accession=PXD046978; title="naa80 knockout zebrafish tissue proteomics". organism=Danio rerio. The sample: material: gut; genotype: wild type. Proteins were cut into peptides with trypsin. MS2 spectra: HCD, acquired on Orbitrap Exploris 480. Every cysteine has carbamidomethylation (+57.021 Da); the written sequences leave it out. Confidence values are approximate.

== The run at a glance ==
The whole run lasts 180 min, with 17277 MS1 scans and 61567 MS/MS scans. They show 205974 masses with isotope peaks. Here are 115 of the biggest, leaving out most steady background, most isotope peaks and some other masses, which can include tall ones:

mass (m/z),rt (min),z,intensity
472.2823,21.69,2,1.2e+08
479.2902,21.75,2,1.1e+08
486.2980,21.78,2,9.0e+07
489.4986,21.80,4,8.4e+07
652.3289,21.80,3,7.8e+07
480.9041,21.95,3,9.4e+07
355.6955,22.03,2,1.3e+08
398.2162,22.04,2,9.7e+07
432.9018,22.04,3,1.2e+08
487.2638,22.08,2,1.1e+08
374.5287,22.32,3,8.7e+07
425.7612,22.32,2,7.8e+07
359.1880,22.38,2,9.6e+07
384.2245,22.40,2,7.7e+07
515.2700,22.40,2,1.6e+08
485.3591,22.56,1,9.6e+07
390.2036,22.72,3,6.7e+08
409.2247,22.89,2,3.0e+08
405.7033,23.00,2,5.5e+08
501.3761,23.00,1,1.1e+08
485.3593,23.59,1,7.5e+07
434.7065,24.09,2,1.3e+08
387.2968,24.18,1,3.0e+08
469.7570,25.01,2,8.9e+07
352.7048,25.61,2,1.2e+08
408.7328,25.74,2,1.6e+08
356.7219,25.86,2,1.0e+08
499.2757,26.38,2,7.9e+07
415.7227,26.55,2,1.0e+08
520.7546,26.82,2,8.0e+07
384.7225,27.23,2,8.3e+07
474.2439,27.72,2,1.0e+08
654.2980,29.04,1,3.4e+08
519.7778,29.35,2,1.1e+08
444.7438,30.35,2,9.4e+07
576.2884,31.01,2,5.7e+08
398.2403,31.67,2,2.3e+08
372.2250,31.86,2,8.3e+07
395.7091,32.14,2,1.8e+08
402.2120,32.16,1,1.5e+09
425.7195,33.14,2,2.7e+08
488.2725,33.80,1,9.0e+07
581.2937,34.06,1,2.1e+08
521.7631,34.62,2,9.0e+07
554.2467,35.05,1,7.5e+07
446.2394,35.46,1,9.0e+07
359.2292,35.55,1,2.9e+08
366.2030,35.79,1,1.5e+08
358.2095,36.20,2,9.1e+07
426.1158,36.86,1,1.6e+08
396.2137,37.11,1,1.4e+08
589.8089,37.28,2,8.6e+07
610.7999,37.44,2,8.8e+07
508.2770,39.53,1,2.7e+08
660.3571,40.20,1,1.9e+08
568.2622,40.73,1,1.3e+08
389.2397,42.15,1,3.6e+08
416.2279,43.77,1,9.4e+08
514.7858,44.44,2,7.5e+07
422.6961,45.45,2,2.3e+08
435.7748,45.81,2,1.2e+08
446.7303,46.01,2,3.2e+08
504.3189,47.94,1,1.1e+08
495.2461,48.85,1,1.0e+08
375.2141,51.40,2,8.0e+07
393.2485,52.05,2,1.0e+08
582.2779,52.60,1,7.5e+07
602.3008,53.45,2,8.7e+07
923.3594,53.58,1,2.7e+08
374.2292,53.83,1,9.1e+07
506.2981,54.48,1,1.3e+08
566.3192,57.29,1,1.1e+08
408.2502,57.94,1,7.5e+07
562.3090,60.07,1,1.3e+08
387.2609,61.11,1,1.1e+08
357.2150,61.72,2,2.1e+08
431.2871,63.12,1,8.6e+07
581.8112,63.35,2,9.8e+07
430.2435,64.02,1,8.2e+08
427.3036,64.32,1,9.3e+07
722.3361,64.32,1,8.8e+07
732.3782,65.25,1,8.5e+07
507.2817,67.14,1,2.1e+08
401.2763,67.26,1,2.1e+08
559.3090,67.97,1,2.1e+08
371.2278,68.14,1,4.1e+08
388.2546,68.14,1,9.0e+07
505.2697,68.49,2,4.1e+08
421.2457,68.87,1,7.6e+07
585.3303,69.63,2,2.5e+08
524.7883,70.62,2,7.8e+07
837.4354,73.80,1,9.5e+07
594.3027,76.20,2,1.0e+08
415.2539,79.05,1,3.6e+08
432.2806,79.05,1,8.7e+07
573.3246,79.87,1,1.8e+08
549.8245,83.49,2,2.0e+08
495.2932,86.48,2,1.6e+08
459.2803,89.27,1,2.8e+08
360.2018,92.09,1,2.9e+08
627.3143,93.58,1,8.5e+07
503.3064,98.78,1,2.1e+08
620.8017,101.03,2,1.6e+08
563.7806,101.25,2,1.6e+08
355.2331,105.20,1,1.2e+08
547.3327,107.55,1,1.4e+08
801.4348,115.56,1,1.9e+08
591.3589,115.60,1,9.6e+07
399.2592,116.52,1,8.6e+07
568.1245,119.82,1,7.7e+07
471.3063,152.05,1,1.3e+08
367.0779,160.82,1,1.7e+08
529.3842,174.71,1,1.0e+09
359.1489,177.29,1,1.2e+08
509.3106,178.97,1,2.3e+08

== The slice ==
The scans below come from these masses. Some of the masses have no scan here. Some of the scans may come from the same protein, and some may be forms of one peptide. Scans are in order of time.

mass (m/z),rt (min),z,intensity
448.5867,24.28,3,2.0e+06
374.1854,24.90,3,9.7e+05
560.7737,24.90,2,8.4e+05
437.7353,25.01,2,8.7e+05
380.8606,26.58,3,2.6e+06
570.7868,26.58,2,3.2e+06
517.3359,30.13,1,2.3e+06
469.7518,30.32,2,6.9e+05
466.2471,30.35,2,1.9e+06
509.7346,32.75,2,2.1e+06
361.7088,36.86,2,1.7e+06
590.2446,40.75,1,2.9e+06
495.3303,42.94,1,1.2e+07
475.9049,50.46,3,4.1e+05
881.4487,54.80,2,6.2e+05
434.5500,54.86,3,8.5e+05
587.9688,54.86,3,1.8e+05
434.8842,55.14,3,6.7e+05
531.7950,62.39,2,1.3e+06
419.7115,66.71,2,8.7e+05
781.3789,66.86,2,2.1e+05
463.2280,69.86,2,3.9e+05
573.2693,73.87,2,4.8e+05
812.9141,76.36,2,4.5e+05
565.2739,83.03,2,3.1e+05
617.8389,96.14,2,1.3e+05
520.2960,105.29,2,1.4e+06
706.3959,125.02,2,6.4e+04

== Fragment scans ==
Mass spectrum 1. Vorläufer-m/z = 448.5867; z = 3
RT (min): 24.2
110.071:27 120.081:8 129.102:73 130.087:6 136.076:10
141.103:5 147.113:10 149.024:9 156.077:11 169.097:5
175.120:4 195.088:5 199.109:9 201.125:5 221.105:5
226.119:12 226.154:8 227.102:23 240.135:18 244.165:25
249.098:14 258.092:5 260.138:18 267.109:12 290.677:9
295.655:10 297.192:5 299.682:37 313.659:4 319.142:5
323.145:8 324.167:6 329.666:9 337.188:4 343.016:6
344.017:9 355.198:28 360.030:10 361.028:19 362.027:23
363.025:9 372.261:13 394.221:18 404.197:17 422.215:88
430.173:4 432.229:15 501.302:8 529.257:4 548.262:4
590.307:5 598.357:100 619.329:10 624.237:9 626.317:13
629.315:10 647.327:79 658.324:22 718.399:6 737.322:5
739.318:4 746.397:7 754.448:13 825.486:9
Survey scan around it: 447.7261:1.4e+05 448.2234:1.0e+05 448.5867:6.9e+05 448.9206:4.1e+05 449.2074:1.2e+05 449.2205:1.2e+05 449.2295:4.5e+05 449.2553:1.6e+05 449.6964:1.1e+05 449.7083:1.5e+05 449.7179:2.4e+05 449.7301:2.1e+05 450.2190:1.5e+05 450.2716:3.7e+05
What it could be:
- HGAGVPAGVPEKPK	0.99
Fragment annotation:
immonium H	110.071
y1-H2O	129.102
y1-NH3	130.087
PA-CO internal	141.103
y1	147.113
PA internal	169.097
b2	195.088
PE-CO internal	199.109
PAG internal	226.119
y2-H2O	226.154
PE internal	227.102
y2	244.165
b6^2	260.138
y5-H2O^2	290.677
b7^2	295.655
y5^2	299.682
b4	323.145
b8^2	324.167
PEK-H2O internal	337.188
PEK internal	355.198
y3	372.261
a5	394.221
b5	422.215
y4	501.302
b7	590.307
y5	598.357
a8	619.329
b8-H2O	629.315
b8	647.327
a9	718.399
b9	746.397
y7	754.448
y8	825.486

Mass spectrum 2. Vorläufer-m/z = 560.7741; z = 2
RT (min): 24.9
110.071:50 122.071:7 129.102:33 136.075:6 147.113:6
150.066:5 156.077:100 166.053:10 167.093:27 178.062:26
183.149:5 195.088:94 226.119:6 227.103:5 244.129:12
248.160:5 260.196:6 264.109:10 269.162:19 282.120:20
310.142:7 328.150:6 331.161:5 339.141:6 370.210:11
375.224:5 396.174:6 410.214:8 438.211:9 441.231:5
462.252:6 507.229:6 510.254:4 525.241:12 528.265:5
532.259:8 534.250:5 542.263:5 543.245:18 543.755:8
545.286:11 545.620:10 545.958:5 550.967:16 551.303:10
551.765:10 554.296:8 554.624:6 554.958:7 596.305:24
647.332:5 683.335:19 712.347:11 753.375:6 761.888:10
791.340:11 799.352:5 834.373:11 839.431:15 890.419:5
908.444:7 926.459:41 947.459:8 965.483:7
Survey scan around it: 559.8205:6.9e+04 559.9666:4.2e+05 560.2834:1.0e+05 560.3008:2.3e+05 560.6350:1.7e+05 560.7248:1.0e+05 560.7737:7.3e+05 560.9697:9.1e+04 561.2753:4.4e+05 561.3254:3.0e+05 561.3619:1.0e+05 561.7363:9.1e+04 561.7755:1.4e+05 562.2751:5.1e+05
What it could be:
- GHSGVSPETLH	0.99
Fragment annotation:
immonium H	110.071
y1	156.077
a2	167.093
b2	195.088
SGV-H2O internal	226.119
PE internal	227.103
SGV internal	244.129
b3-H2O	264.109
y2	269.162
b3	282.120
PET-H2O internal	310.142
PET internal	328.150
SGVS internal	331.161
b4	339.141
y3	370.210
a5	410.214
b5	438.211
b6-H2O	507.229
b6	525.241
y10^2	532.259
prec-H2O^2	551.765
y5	596.305
y6	683.335
b9-H2O	834.373
y8	839.431
y9-H2O	908.444
y9	926.459
b10-H2O	947.459
b10	965.483

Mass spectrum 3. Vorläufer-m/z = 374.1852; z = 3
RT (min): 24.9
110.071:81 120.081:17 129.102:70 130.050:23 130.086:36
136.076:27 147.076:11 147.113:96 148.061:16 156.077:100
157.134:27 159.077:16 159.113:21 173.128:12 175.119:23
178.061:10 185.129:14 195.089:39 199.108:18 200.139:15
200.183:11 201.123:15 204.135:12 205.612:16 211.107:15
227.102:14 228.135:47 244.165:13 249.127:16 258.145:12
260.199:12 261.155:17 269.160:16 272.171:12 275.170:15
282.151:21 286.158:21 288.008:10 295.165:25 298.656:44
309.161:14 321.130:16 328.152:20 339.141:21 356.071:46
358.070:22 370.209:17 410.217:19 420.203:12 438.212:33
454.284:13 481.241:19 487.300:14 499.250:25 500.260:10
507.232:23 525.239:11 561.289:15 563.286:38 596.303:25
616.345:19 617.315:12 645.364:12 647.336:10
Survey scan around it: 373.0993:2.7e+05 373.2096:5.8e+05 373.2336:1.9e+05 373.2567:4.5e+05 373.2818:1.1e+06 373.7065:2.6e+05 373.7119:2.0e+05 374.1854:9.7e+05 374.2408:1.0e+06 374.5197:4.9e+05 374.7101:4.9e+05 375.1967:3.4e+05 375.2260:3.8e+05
Same neutral mass as scan 2, in a different charge state and at about the same time. Shared peaks include scan 2's b2, b4, b5, b6, y1, y2, y3 and y5.
What it could be:
- GHSGVSPETLH	0.99
Fragment annotation:
immonium H	110.071
y1	156.077
b2	195.089
y2	269.160
y5^2	298.656
b4-H2O	321.130
PET internal	328.152
b4	339.141
y3	370.209
a5	410.217
b5-H2O	420.203
b5	438.212
y4-H2O	481.241
y4	499.250
b6-H2O	507.232
b6	525.239
y5	596.303

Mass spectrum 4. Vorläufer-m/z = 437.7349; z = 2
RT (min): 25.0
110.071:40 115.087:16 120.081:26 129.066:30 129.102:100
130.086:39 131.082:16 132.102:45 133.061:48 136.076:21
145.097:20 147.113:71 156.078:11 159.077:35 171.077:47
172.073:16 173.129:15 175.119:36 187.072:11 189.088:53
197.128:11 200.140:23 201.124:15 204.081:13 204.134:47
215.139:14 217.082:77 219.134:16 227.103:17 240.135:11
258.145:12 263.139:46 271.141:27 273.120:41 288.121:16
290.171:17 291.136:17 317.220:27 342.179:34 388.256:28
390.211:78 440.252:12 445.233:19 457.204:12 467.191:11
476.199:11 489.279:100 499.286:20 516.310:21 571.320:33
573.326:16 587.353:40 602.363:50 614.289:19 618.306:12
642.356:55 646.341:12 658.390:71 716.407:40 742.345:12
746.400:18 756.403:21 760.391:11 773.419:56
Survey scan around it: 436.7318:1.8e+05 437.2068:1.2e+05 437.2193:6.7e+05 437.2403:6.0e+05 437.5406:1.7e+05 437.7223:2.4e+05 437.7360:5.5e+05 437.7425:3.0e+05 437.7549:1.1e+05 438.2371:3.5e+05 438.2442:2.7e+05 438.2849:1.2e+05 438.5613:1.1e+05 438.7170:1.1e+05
What it could be:
- TDAAQAIGK	0.99
Fragment annotation:
y1-H2O	129.102
y1-NH3	130.086
y1	147.113
a2	189.088
y2	204.134
b2	217.082
AAQ internal	271.141
b3	288.121
y3	317.220
AAQA internal	342.179
y4	388.256
y5-NH3	499.286
y5	516.310
y6	587.353
y7	658.390
y8	773.419

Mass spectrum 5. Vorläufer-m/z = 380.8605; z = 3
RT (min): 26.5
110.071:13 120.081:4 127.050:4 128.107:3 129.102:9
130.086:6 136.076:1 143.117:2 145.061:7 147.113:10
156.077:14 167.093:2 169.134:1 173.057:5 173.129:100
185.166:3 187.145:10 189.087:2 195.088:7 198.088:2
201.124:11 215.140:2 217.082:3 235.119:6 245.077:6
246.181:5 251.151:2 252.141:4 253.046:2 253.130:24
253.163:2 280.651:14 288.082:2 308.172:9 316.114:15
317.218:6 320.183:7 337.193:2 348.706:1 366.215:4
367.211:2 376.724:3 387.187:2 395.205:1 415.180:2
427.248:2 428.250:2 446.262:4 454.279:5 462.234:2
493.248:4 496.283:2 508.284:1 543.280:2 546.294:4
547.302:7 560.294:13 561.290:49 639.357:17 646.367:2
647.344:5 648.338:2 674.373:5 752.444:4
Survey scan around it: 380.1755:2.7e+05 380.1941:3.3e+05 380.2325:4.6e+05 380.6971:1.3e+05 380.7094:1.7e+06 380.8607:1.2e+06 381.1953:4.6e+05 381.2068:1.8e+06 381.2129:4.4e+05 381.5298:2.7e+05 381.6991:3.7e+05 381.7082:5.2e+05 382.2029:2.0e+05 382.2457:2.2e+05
What it could be:
- DGDTLGQHGIK	0.99
Fragment annotation:
immonium H	110.071
y1-H2O	129.102
y1-NH3	130.086
a2	145.061
y1	147.113
b2	173.057
b3	288.082
y3	317.218
y6^2	320.183
y7^2	376.724
y8^2	427.248
y4	454.279
y6	639.357
y7	752.444

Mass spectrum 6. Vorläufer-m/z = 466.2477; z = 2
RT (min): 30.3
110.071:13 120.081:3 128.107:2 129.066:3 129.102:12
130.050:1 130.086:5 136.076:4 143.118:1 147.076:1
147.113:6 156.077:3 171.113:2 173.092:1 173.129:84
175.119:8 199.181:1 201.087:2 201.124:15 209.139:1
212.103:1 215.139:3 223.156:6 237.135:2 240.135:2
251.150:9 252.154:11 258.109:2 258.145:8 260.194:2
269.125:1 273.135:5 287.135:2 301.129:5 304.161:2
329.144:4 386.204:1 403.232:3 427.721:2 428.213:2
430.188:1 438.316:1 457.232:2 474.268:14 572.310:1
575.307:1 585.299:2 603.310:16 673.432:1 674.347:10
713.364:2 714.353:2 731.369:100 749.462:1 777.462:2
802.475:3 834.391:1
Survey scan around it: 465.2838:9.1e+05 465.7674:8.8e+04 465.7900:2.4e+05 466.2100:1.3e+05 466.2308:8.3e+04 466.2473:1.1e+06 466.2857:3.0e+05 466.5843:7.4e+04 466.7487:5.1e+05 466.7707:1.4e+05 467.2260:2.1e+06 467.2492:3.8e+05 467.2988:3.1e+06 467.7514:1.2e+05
What it could be:
- SLGAEAVER	0.99
Fragment annotation:
GA internal	129.066
LG-CO internal	143.118
LG internal	171.113
AE-CO internal	173.092
a2	173.129
y1	175.119
AE internal	201.087
b2	201.124
b3-H2O	240.135
GAE internal	258.109
b3	258.145
y2-NH3	287.135
y2	304.161
GAEA internal	329.144
y3-NH3	386.204
y3	403.232
y4	474.268
y5-H2O	585.299
y5	603.310
y6	674.347
y7-H2O	713.364
y7	731.369

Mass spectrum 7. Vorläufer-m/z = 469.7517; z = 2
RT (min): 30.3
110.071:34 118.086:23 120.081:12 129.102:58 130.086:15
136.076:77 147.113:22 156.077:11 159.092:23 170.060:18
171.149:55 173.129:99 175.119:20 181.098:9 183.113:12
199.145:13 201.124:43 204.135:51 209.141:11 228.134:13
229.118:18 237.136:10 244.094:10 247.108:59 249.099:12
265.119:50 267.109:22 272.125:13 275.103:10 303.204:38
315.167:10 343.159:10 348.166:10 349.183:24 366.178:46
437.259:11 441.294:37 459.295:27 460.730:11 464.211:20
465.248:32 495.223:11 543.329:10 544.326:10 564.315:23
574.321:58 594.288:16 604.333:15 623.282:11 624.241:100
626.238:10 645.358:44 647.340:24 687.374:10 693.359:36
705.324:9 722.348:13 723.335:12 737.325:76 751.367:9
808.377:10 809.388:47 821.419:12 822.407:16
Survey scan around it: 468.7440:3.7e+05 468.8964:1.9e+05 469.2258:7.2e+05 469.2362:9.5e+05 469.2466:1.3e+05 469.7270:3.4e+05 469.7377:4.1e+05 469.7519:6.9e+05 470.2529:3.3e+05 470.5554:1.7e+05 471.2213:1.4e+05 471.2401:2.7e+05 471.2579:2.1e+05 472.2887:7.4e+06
What it could be:
- VVEHVEQV	0.98
Fragment annotation:
immonium H	110.071
y1	118.086
a2	171.149
b2	199.145
y2-H2O	228.134
y2-NH3	229.118
b4	465.248
b5	564.315
y5-NH3	594.288
b6	693.359
y6-H2O	722.348
y6-NH3	723.335
b7	821.419
y7-NH3	822.407

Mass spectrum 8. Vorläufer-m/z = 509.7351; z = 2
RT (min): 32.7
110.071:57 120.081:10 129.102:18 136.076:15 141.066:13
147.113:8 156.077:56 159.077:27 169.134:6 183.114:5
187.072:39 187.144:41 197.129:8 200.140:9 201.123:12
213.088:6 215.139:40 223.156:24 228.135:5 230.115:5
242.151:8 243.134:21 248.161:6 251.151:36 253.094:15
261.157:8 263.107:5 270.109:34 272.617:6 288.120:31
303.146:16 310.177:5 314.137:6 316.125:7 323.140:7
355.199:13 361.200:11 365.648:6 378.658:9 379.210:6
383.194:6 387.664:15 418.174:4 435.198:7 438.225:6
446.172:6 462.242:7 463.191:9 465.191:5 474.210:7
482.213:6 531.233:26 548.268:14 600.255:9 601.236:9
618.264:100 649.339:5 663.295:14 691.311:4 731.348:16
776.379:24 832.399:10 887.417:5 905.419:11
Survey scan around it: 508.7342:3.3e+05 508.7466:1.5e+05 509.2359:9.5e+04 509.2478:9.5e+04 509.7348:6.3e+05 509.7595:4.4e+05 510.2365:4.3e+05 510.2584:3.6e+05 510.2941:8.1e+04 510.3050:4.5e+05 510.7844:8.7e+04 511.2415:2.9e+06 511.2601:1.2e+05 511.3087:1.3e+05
What it could be:
- GETISGGNFH	0.99
Fragment annotation:
immonium H	110.071
immonium F	120.081
y1	156.077
a2	159.077
IS-H2O internal	183.114
b2	187.072
TI-CO internal	187.144
TI-H2O internal	197.129
IS internal	201.123
TI internal	215.139
b3-H2O	270.109
b3	288.120
y2	303.146
SGGN internal	316.125
b4-H2O	383.194
y4	474.210
y5	531.233
y6-H2O	600.255
y6-NH3	601.236
y6	618.264
y7	731.348
y8	832.399

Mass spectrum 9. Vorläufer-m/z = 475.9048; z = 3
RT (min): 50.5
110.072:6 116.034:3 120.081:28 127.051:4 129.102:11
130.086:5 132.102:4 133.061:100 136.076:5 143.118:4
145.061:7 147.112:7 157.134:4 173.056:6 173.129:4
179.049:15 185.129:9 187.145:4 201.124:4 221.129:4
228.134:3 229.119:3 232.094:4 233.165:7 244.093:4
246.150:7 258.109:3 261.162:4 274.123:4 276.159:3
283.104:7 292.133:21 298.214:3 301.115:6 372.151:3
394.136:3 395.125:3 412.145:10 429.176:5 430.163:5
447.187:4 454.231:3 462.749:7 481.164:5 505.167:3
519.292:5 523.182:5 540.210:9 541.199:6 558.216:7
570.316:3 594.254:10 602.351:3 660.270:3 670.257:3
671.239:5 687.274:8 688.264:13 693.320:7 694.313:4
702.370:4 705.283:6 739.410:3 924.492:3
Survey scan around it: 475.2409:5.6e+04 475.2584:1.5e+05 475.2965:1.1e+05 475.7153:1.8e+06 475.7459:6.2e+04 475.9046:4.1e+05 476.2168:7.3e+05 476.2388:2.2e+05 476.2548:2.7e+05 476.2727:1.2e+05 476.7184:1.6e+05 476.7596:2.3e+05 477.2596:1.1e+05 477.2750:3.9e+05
Against scan 5, this peptide measures about 285.13 Da heavier. Recurring here: scan 5's b2. Moved by the same mass, divided by the ion's charge: scan 5's y3 to 602.351 (y6 here), y4 to 739.410 (y7 here), y6 to 924.492 (y9 here), y6^2 to 462.749 (y9^2 here), y7^2 to 519.292 (y10^2 here).
What it could be:
- DGDTLGQHGIKDGL	0.85
Fragment annotation:
immonium H	110.072
y1	132.102
a2	145.061
b2	173.056
y9-NH3^2	454.231
y9^2	462.749
y10^2	519.292
y6	602.351
y7	739.410
y9	924.492

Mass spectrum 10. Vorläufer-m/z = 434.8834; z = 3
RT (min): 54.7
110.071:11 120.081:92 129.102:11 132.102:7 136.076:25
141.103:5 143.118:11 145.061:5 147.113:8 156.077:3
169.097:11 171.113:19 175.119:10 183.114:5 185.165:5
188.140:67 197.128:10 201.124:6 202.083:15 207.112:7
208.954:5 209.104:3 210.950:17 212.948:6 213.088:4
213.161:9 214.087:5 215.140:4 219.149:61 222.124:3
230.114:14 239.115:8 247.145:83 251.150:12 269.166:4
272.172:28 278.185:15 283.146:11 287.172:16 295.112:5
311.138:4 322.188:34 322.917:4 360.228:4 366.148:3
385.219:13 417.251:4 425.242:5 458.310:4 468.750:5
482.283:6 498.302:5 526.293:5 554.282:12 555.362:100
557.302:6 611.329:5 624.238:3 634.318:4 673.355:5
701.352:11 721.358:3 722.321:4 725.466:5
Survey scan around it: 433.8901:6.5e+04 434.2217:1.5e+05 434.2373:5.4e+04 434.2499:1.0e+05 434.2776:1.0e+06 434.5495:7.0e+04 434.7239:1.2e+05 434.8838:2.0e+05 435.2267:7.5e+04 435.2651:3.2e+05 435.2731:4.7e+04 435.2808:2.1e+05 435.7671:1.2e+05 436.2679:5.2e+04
What it could be:
- FM[+15.9949]APDIEAVHR isolated at M+1	0.25
Fragment annotation:
immonium H	110.071
immonium F	120.081
y1	175.119
b2	295.112
b3	366.148
y8^2	468.750
y4	482.283
y5	611.329

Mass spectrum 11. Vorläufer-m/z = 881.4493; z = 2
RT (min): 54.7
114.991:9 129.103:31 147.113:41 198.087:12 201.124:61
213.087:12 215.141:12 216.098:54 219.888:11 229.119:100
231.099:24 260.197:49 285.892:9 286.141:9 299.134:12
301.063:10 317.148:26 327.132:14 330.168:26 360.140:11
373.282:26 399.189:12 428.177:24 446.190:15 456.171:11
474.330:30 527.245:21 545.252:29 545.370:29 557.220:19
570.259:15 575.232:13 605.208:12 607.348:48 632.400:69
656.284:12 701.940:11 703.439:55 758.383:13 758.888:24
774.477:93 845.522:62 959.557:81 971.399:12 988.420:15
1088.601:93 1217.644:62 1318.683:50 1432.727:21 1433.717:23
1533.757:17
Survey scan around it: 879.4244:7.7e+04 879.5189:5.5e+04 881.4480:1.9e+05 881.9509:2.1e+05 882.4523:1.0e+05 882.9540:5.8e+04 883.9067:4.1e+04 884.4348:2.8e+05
What it could be:
- VETNTEENAAASATIIK	0.99
Fragment annotation:
y1-H2O	129.103
y1	147.113
TN-H2O internal	198.087
a2	201.124
ET-H2O internal	213.087
TI internal	215.141
TN internal	216.098
b2	229.119
ET internal	231.099
y2	260.197
TNT-H2O internal	299.134
TNT internal	317.148
b3	330.168
TEE internal	360.140
y3	373.282
ETNT internal	446.190
y4	474.330
b5-H2O	527.245
b5	545.252
y5	545.370
y6	632.400
b6-H2O	656.284
y7	703.439
y15-H2O^2	758.383
y15-NH3^2	758.888
y8	774.477
y9	845.522
y10	959.557
b9-NH3	971.399
b9	988.420
y11	1088.601
y12	1217.644
y13	1318.683
y14	1432.727

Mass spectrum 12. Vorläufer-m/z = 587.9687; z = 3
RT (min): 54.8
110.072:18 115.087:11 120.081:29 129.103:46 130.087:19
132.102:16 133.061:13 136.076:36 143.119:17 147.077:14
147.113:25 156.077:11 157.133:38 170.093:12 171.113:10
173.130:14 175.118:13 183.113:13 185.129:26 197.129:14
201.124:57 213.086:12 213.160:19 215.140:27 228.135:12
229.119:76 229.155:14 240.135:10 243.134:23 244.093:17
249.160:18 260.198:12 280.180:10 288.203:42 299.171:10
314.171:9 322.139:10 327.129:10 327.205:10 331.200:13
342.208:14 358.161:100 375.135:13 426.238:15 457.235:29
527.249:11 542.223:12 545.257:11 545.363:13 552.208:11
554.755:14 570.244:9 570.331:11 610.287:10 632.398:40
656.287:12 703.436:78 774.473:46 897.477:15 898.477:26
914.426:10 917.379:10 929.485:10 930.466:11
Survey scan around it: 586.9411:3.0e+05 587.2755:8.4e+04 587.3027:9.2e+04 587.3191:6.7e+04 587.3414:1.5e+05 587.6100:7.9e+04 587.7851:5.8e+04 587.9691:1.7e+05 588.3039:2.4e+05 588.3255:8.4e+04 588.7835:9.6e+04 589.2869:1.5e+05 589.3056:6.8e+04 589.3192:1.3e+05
Same neutral mass as scan 11, in a different charge state and at about the same time. The peaks in common include that scan's b2, b5, y1, y2, y5, y6, y7 and y8.
What it could be:
- VETNTEENAAASATIIK	0.99
Fragment annotation:
y1-H2O	129.103
y1-NH3	130.087
y1	147.113
a2	201.124
b2	229.119
y4-NH3^2	229.155
y2	260.198
b5-H2O	527.249
b5	545.257
y5	545.363
y6	632.398
b6-H2O	656.287
y7	703.436
y8	774.473
b8	917.379

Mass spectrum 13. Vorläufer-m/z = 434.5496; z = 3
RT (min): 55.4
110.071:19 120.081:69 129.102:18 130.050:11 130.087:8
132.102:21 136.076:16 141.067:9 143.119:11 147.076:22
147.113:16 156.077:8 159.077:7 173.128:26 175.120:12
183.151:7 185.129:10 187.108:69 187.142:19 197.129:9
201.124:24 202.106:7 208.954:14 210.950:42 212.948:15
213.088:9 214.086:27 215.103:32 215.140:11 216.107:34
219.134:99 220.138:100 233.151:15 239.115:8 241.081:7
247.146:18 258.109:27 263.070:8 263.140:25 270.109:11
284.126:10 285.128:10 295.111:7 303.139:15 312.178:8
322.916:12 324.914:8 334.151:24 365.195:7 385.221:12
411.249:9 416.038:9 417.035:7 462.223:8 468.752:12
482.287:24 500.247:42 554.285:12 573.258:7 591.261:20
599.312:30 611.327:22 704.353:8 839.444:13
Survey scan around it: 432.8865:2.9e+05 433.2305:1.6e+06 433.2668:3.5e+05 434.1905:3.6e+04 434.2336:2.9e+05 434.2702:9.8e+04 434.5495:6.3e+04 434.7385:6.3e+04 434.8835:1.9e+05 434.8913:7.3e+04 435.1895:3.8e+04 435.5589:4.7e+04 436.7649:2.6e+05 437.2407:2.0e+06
What it could be:
- FM[+15.9949]APDIEAVHR	0.99
Fragment annotation:
immonium H	110.071
immonium F	120.081
y1	175.120
b2	295.111
y2	312.178
y3	411.249
y8^2	468.752
y4	482.287
y5	611.327
y7	839.444

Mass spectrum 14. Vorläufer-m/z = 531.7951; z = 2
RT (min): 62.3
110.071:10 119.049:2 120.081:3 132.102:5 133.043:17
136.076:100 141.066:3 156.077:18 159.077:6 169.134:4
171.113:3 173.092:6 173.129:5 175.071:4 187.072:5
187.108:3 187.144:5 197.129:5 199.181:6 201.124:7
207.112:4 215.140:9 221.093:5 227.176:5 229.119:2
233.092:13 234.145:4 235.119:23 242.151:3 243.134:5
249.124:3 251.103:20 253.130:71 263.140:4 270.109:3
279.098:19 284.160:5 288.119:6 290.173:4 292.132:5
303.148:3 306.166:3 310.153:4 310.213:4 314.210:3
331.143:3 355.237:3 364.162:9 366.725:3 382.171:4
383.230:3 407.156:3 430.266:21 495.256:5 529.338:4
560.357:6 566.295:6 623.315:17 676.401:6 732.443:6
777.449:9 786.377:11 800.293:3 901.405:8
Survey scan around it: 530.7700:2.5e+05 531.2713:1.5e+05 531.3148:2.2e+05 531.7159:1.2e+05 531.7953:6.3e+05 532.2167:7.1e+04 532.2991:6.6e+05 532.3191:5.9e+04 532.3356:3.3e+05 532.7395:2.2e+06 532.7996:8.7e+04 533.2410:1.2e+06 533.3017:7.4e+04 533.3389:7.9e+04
What it could be:
- ADVTFVPVSK	0.90
Fragment annotation:
immonium F	120.081
a2	159.077
b2	187.072
y2	234.145
y4	430.266
y5	529.338
y6	676.401
y7	777.449

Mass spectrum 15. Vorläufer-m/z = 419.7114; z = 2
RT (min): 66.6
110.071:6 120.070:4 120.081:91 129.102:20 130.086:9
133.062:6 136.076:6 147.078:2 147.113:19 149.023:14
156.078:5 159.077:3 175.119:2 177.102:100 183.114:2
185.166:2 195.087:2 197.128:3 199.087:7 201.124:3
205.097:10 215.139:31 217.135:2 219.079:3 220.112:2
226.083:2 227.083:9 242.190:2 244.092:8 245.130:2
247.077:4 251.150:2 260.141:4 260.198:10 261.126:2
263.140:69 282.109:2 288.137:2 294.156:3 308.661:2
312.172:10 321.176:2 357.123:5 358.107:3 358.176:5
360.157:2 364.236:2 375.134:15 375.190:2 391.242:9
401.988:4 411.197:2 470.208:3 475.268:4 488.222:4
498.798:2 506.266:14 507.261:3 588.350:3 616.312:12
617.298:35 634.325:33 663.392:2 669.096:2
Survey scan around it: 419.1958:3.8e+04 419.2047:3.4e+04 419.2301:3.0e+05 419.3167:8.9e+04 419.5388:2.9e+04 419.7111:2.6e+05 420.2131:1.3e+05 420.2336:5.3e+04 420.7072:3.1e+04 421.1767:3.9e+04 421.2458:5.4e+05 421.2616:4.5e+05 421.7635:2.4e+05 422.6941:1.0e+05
What it could be:
- GFQDMLK	0.99
Fragment annotation:
immonium F	120.081
y1-H2O	129.102
y1-NH3	130.086
y1	147.113
a2	177.102
b2	205.097
DM-CO internal	219.079
QD internal	244.092
DM internal	247.077
y2	260.198
y5-H2O^2	308.661
QDM internal	375.134
y3	391.242
prec-NH3^2	411.197
QDML internal	488.222
y4	506.266
y5-H2O	616.312
y5-NH3	617.298
y5	634.325

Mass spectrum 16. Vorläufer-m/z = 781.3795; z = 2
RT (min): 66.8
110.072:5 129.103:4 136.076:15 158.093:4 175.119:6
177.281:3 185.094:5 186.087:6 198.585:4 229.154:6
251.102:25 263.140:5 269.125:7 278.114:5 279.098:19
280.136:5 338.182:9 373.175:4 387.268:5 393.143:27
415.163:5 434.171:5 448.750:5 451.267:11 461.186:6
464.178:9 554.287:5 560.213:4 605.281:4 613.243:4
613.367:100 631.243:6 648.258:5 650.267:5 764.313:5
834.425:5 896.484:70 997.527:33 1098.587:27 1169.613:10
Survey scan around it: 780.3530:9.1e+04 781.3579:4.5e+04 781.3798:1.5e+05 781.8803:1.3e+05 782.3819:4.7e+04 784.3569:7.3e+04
What it could be:
- DYNATTPADPEVIR	0.99
Fragment annotation:
immonium Y	136.076
y1-NH3	158.093
y1	175.119
NA internal	186.087
a2	251.102
YN internal	278.114
b2	279.098
y3	387.268
b3	393.143
y8^2	448.750
b4	464.178
y5	613.367
b6-H2O	648.258
y8	896.484
y9	997.527
y10	1098.587
y11	1169.613

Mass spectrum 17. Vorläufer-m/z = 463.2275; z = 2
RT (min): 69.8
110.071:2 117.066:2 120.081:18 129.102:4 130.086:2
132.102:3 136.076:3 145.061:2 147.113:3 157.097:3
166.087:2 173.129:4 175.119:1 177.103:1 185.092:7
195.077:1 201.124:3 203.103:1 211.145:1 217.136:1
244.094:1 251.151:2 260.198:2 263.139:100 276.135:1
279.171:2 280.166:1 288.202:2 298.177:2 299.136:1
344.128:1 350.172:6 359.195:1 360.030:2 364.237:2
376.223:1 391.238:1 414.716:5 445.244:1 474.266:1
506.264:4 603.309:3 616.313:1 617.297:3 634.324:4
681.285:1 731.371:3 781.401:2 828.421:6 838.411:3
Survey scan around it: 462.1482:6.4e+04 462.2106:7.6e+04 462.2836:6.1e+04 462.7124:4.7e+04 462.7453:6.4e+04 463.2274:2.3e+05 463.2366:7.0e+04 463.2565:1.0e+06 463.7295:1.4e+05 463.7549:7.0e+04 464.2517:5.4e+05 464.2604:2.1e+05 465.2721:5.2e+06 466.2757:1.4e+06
Compared with scan 15, this peptide measures about 87.03 Da heavier. Shared peaks include that scan's y1, y2, y3, y4 and y5.
What it could be:
- SGFQDMLK	0.99
Fragment annotation:
a2	117.066
immonium F	120.081
y1-H2O	129.102
y1-NH3	130.086
b2	145.061
y1	147.113
y2	260.198
y3	391.238
y4	506.264
y5-H2O	616.313
y5-NH3	617.297
y5	634.324
y6	781.401
y7	838.411

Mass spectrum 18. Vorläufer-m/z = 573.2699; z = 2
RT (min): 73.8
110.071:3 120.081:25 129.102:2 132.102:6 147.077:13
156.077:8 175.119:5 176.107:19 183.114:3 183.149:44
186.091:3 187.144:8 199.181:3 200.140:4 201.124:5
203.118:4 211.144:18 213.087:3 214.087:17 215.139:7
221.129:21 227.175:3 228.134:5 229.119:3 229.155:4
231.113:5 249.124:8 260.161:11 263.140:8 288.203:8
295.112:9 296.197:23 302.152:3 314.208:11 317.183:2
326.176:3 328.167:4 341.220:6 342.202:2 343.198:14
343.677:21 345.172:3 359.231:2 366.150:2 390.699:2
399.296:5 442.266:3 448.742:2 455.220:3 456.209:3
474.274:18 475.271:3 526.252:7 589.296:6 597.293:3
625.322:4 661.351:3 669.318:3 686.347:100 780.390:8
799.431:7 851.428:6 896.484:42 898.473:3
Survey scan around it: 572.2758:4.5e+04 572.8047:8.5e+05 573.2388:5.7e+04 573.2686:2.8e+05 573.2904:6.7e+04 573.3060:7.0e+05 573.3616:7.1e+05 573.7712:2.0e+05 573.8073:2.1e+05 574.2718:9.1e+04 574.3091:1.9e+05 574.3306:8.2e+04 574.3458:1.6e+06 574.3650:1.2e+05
Against scan 13, this peptide measures about 156.10 Da lighter. The peaks in common include that scan's b2. Shifted by that mass, divided by the ion's charge: that scan's y2 to 156.077 (y1 here), y5 to 455.220 (y4 here), y8^2 to 390.699 (y7^2 here).
What it could be:
- FM[+15.9949]APDIEAVH	0.55
Fragment annotation:
immonium H	110.071
immonium F	120.081
y1	156.077
b2-CH4SO	231.113
b2	295.112
b3-CH4SO	302.152
b3	366.150
y7^2	390.699
y4	455.220
y7	780.390
y8	851.428

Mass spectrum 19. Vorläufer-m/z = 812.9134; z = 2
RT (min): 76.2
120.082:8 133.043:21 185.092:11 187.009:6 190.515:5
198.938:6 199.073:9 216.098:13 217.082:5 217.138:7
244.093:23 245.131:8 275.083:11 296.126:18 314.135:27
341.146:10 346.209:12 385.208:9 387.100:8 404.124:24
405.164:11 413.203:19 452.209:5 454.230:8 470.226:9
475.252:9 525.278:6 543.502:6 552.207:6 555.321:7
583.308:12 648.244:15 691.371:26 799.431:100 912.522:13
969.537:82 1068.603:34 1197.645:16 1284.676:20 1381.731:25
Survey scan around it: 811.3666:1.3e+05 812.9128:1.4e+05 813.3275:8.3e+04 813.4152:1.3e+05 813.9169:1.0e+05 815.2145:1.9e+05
What it could be:
- NEPSEVGLPNIEAGAK	0.99
Fragment annotation:
PS internal	185.092
SE-H2O internal	199.073
a2	216.098
SE internal	217.082
b2	244.093
EPS-H2O internal	296.126
EPS internal	314.135
b3	341.146
y4	346.209
PSEV internal	413.203
PNIE internal	454.230
PSEVG internal	470.226
y5	475.252
PSEVGL internal	583.308
y14^2	691.371
y8	799.431
y9	912.522
y10	969.537
y11	1068.603
y12	1197.645
y13	1284.676
y14	1381.731

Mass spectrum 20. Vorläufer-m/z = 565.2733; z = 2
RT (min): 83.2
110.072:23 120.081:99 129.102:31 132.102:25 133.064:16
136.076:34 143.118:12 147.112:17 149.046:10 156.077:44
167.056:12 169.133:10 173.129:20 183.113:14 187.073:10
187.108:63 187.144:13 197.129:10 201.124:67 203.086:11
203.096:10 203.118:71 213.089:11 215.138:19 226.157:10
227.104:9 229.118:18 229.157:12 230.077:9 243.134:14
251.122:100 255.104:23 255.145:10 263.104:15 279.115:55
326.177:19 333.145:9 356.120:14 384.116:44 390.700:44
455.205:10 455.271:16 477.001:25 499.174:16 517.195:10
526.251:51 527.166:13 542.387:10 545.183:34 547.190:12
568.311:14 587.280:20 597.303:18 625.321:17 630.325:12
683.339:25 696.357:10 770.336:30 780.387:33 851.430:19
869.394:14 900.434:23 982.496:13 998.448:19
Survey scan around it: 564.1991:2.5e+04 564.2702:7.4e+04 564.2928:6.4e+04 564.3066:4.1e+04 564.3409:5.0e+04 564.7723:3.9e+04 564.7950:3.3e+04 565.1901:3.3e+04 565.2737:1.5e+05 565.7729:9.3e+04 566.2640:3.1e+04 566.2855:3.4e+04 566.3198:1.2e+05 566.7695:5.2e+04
What it could be:
- FMAPDIEAVH	0.99
Fragment annotation:
immonium H	110.072
immonium F	120.081
y1	156.077
a2	251.122
y2	255.145
b2	279.115
y7^2	390.700
PDIEA internal	526.251
y5	568.311
PDIEAV internal	625.321
y6	683.339
y7	780.387
y8	851.430

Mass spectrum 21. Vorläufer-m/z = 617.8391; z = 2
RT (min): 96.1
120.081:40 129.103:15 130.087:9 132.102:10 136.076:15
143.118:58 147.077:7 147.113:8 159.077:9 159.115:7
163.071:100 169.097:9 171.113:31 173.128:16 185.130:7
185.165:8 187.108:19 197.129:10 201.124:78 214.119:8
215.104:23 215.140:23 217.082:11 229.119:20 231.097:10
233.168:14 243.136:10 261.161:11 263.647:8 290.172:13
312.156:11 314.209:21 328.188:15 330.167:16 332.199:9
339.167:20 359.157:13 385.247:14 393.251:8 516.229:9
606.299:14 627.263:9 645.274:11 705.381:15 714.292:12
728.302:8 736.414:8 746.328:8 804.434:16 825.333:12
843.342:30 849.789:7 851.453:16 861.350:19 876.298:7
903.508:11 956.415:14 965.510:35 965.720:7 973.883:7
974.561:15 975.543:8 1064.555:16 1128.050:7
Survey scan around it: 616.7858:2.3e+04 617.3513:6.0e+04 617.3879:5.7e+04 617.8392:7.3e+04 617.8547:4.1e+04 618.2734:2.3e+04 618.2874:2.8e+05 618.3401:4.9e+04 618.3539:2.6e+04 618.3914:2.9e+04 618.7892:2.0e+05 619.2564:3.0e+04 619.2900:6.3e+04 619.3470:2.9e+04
What it could be:
- GIVNDTIEFVK	0.90
Fragment annotation:
immonium F	120.081
y1-H2O	129.103
y1-NH3	130.087
a2	143.118
y1	147.113
b2	171.113
DTI-H2O internal	312.156
DTI internal	330.167
y3	393.251
y7	851.453
y9	1064.555

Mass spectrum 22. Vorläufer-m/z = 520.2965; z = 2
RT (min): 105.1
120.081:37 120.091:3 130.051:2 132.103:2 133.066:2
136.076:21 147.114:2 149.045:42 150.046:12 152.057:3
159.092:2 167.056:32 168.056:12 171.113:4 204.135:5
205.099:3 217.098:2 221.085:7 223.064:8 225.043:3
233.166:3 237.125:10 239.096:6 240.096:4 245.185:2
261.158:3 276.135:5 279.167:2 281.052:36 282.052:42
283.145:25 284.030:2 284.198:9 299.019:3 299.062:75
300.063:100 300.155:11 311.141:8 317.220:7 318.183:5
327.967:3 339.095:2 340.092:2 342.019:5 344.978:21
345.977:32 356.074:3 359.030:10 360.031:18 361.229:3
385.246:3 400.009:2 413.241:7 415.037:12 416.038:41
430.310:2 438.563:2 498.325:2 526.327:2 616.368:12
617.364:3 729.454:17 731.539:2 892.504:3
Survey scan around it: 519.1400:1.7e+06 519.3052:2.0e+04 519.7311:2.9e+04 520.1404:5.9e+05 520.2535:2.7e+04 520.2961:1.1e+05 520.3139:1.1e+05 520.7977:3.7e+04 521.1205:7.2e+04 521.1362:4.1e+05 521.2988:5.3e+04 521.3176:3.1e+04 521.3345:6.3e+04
What it could be:
- FYIGEIIGK	0.90
Fragment annotation:
immonium F	120.081
immonium Y	136.076
y1	147.114
y2	204.135
a2	283.145
b2	311.141
y3	317.220
y6	616.368
y7	729.454

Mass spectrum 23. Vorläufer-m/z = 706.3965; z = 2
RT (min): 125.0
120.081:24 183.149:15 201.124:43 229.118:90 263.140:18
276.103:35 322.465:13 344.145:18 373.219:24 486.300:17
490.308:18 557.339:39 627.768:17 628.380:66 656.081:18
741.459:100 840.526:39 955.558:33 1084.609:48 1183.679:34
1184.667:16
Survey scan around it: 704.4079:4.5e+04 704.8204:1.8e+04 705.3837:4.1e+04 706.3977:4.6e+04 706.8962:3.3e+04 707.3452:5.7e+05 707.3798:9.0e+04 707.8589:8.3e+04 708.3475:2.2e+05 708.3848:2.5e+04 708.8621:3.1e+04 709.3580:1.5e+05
What it could be:
- VEVEDVIAAIRPT	0.99
Fragment annotation:
a2	201.124
b2	229.118
VED internal	344.145
y3	373.219
y4	486.300
y5	557.339
y6	628.380
y7	741.459
y8	840.526
y9	955.558
y10	1084.609
y11	1183.679

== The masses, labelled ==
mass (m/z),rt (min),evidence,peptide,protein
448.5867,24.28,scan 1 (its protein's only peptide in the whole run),HGAGVPAGVPEKPK,cast (rests on one peptide)
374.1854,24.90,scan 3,GHSGVSPETLH,hal
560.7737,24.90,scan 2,GHSGVSPETLH,hal
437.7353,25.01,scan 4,TDAAQAIGK,scly
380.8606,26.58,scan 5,DGDTLGQHGIK,ubqln4
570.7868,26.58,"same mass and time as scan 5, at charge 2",DGDTLGQHGIK,ubqln4
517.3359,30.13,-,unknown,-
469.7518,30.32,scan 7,VVEHVEQV,hal
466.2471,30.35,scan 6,SLGAEAVER,hal
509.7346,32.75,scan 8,GETISGGNFH,hal
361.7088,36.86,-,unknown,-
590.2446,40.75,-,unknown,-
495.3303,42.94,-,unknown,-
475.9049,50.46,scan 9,DGDTLGQHGIKDGL,ubqln4
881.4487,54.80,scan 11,VETNTEENAAASATIIK,ubqln4
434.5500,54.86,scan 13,FM[+15.9949]APDIEAVHR,hal
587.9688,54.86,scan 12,VETNTEENAAASATIIK,ubqln4
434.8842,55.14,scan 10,FM[+15.9949]APDIEAVHR isolated at M+1 (only a guess),"hal, if the peptide is right"
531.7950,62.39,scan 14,ADVTFVPVSK,scly
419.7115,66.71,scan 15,GFQDMLK,atp5l
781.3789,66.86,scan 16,DYNATTPADPEVIR,scly
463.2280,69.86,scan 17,SGFQDMLK,atp5l
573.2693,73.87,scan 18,FM[+15.9949]APDIEAVH (uncertain),"hal, if the peptide is right"
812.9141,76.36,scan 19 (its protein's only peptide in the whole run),NEPSEVGLPNIEAGAK,slc37a4a (rests on one peptide)
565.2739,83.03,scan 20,FMAPDIEAVH,hal
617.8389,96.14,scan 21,GIVNDTIEFVK,hal
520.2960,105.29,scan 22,FYIGEIIGK,atp5l
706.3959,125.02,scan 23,VEVEDVIAAIRPT,scly

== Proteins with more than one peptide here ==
- Scans 2, 3, 6, 7, 8, 13, 20 and 21: 7 peptides of Histidine ammonia-lyase isoform X1 (hal, A0AC58IU14). These scans cover residues 281-291, 374-382, 465-475, 496-505, 605-612 and 655-665 of its 714 residues. Scans 10 and 18 may belong here too.
- Scans 4, 14, 16 and 23: 4 peptides of Selenocysteine lyase isoform X1 (scly, A0AC58JRM4). These scans cover residues 40-53, 167-176, 181-193 and 237-245 of its 498 residues.
- Scans 5, 9, 11 and 12: 3 peptides of Ubiquilin-4 (ubqln4, Q4G000). These scans cover residues 11-27 and 76-89 of its 599 residues.
- Scans 15, 17 and 22: 3 peptides of ATP synthase subunit g (atp5l, Q6P6E0). These scans cover residues 51-58 and 87-95 of its 103 residues.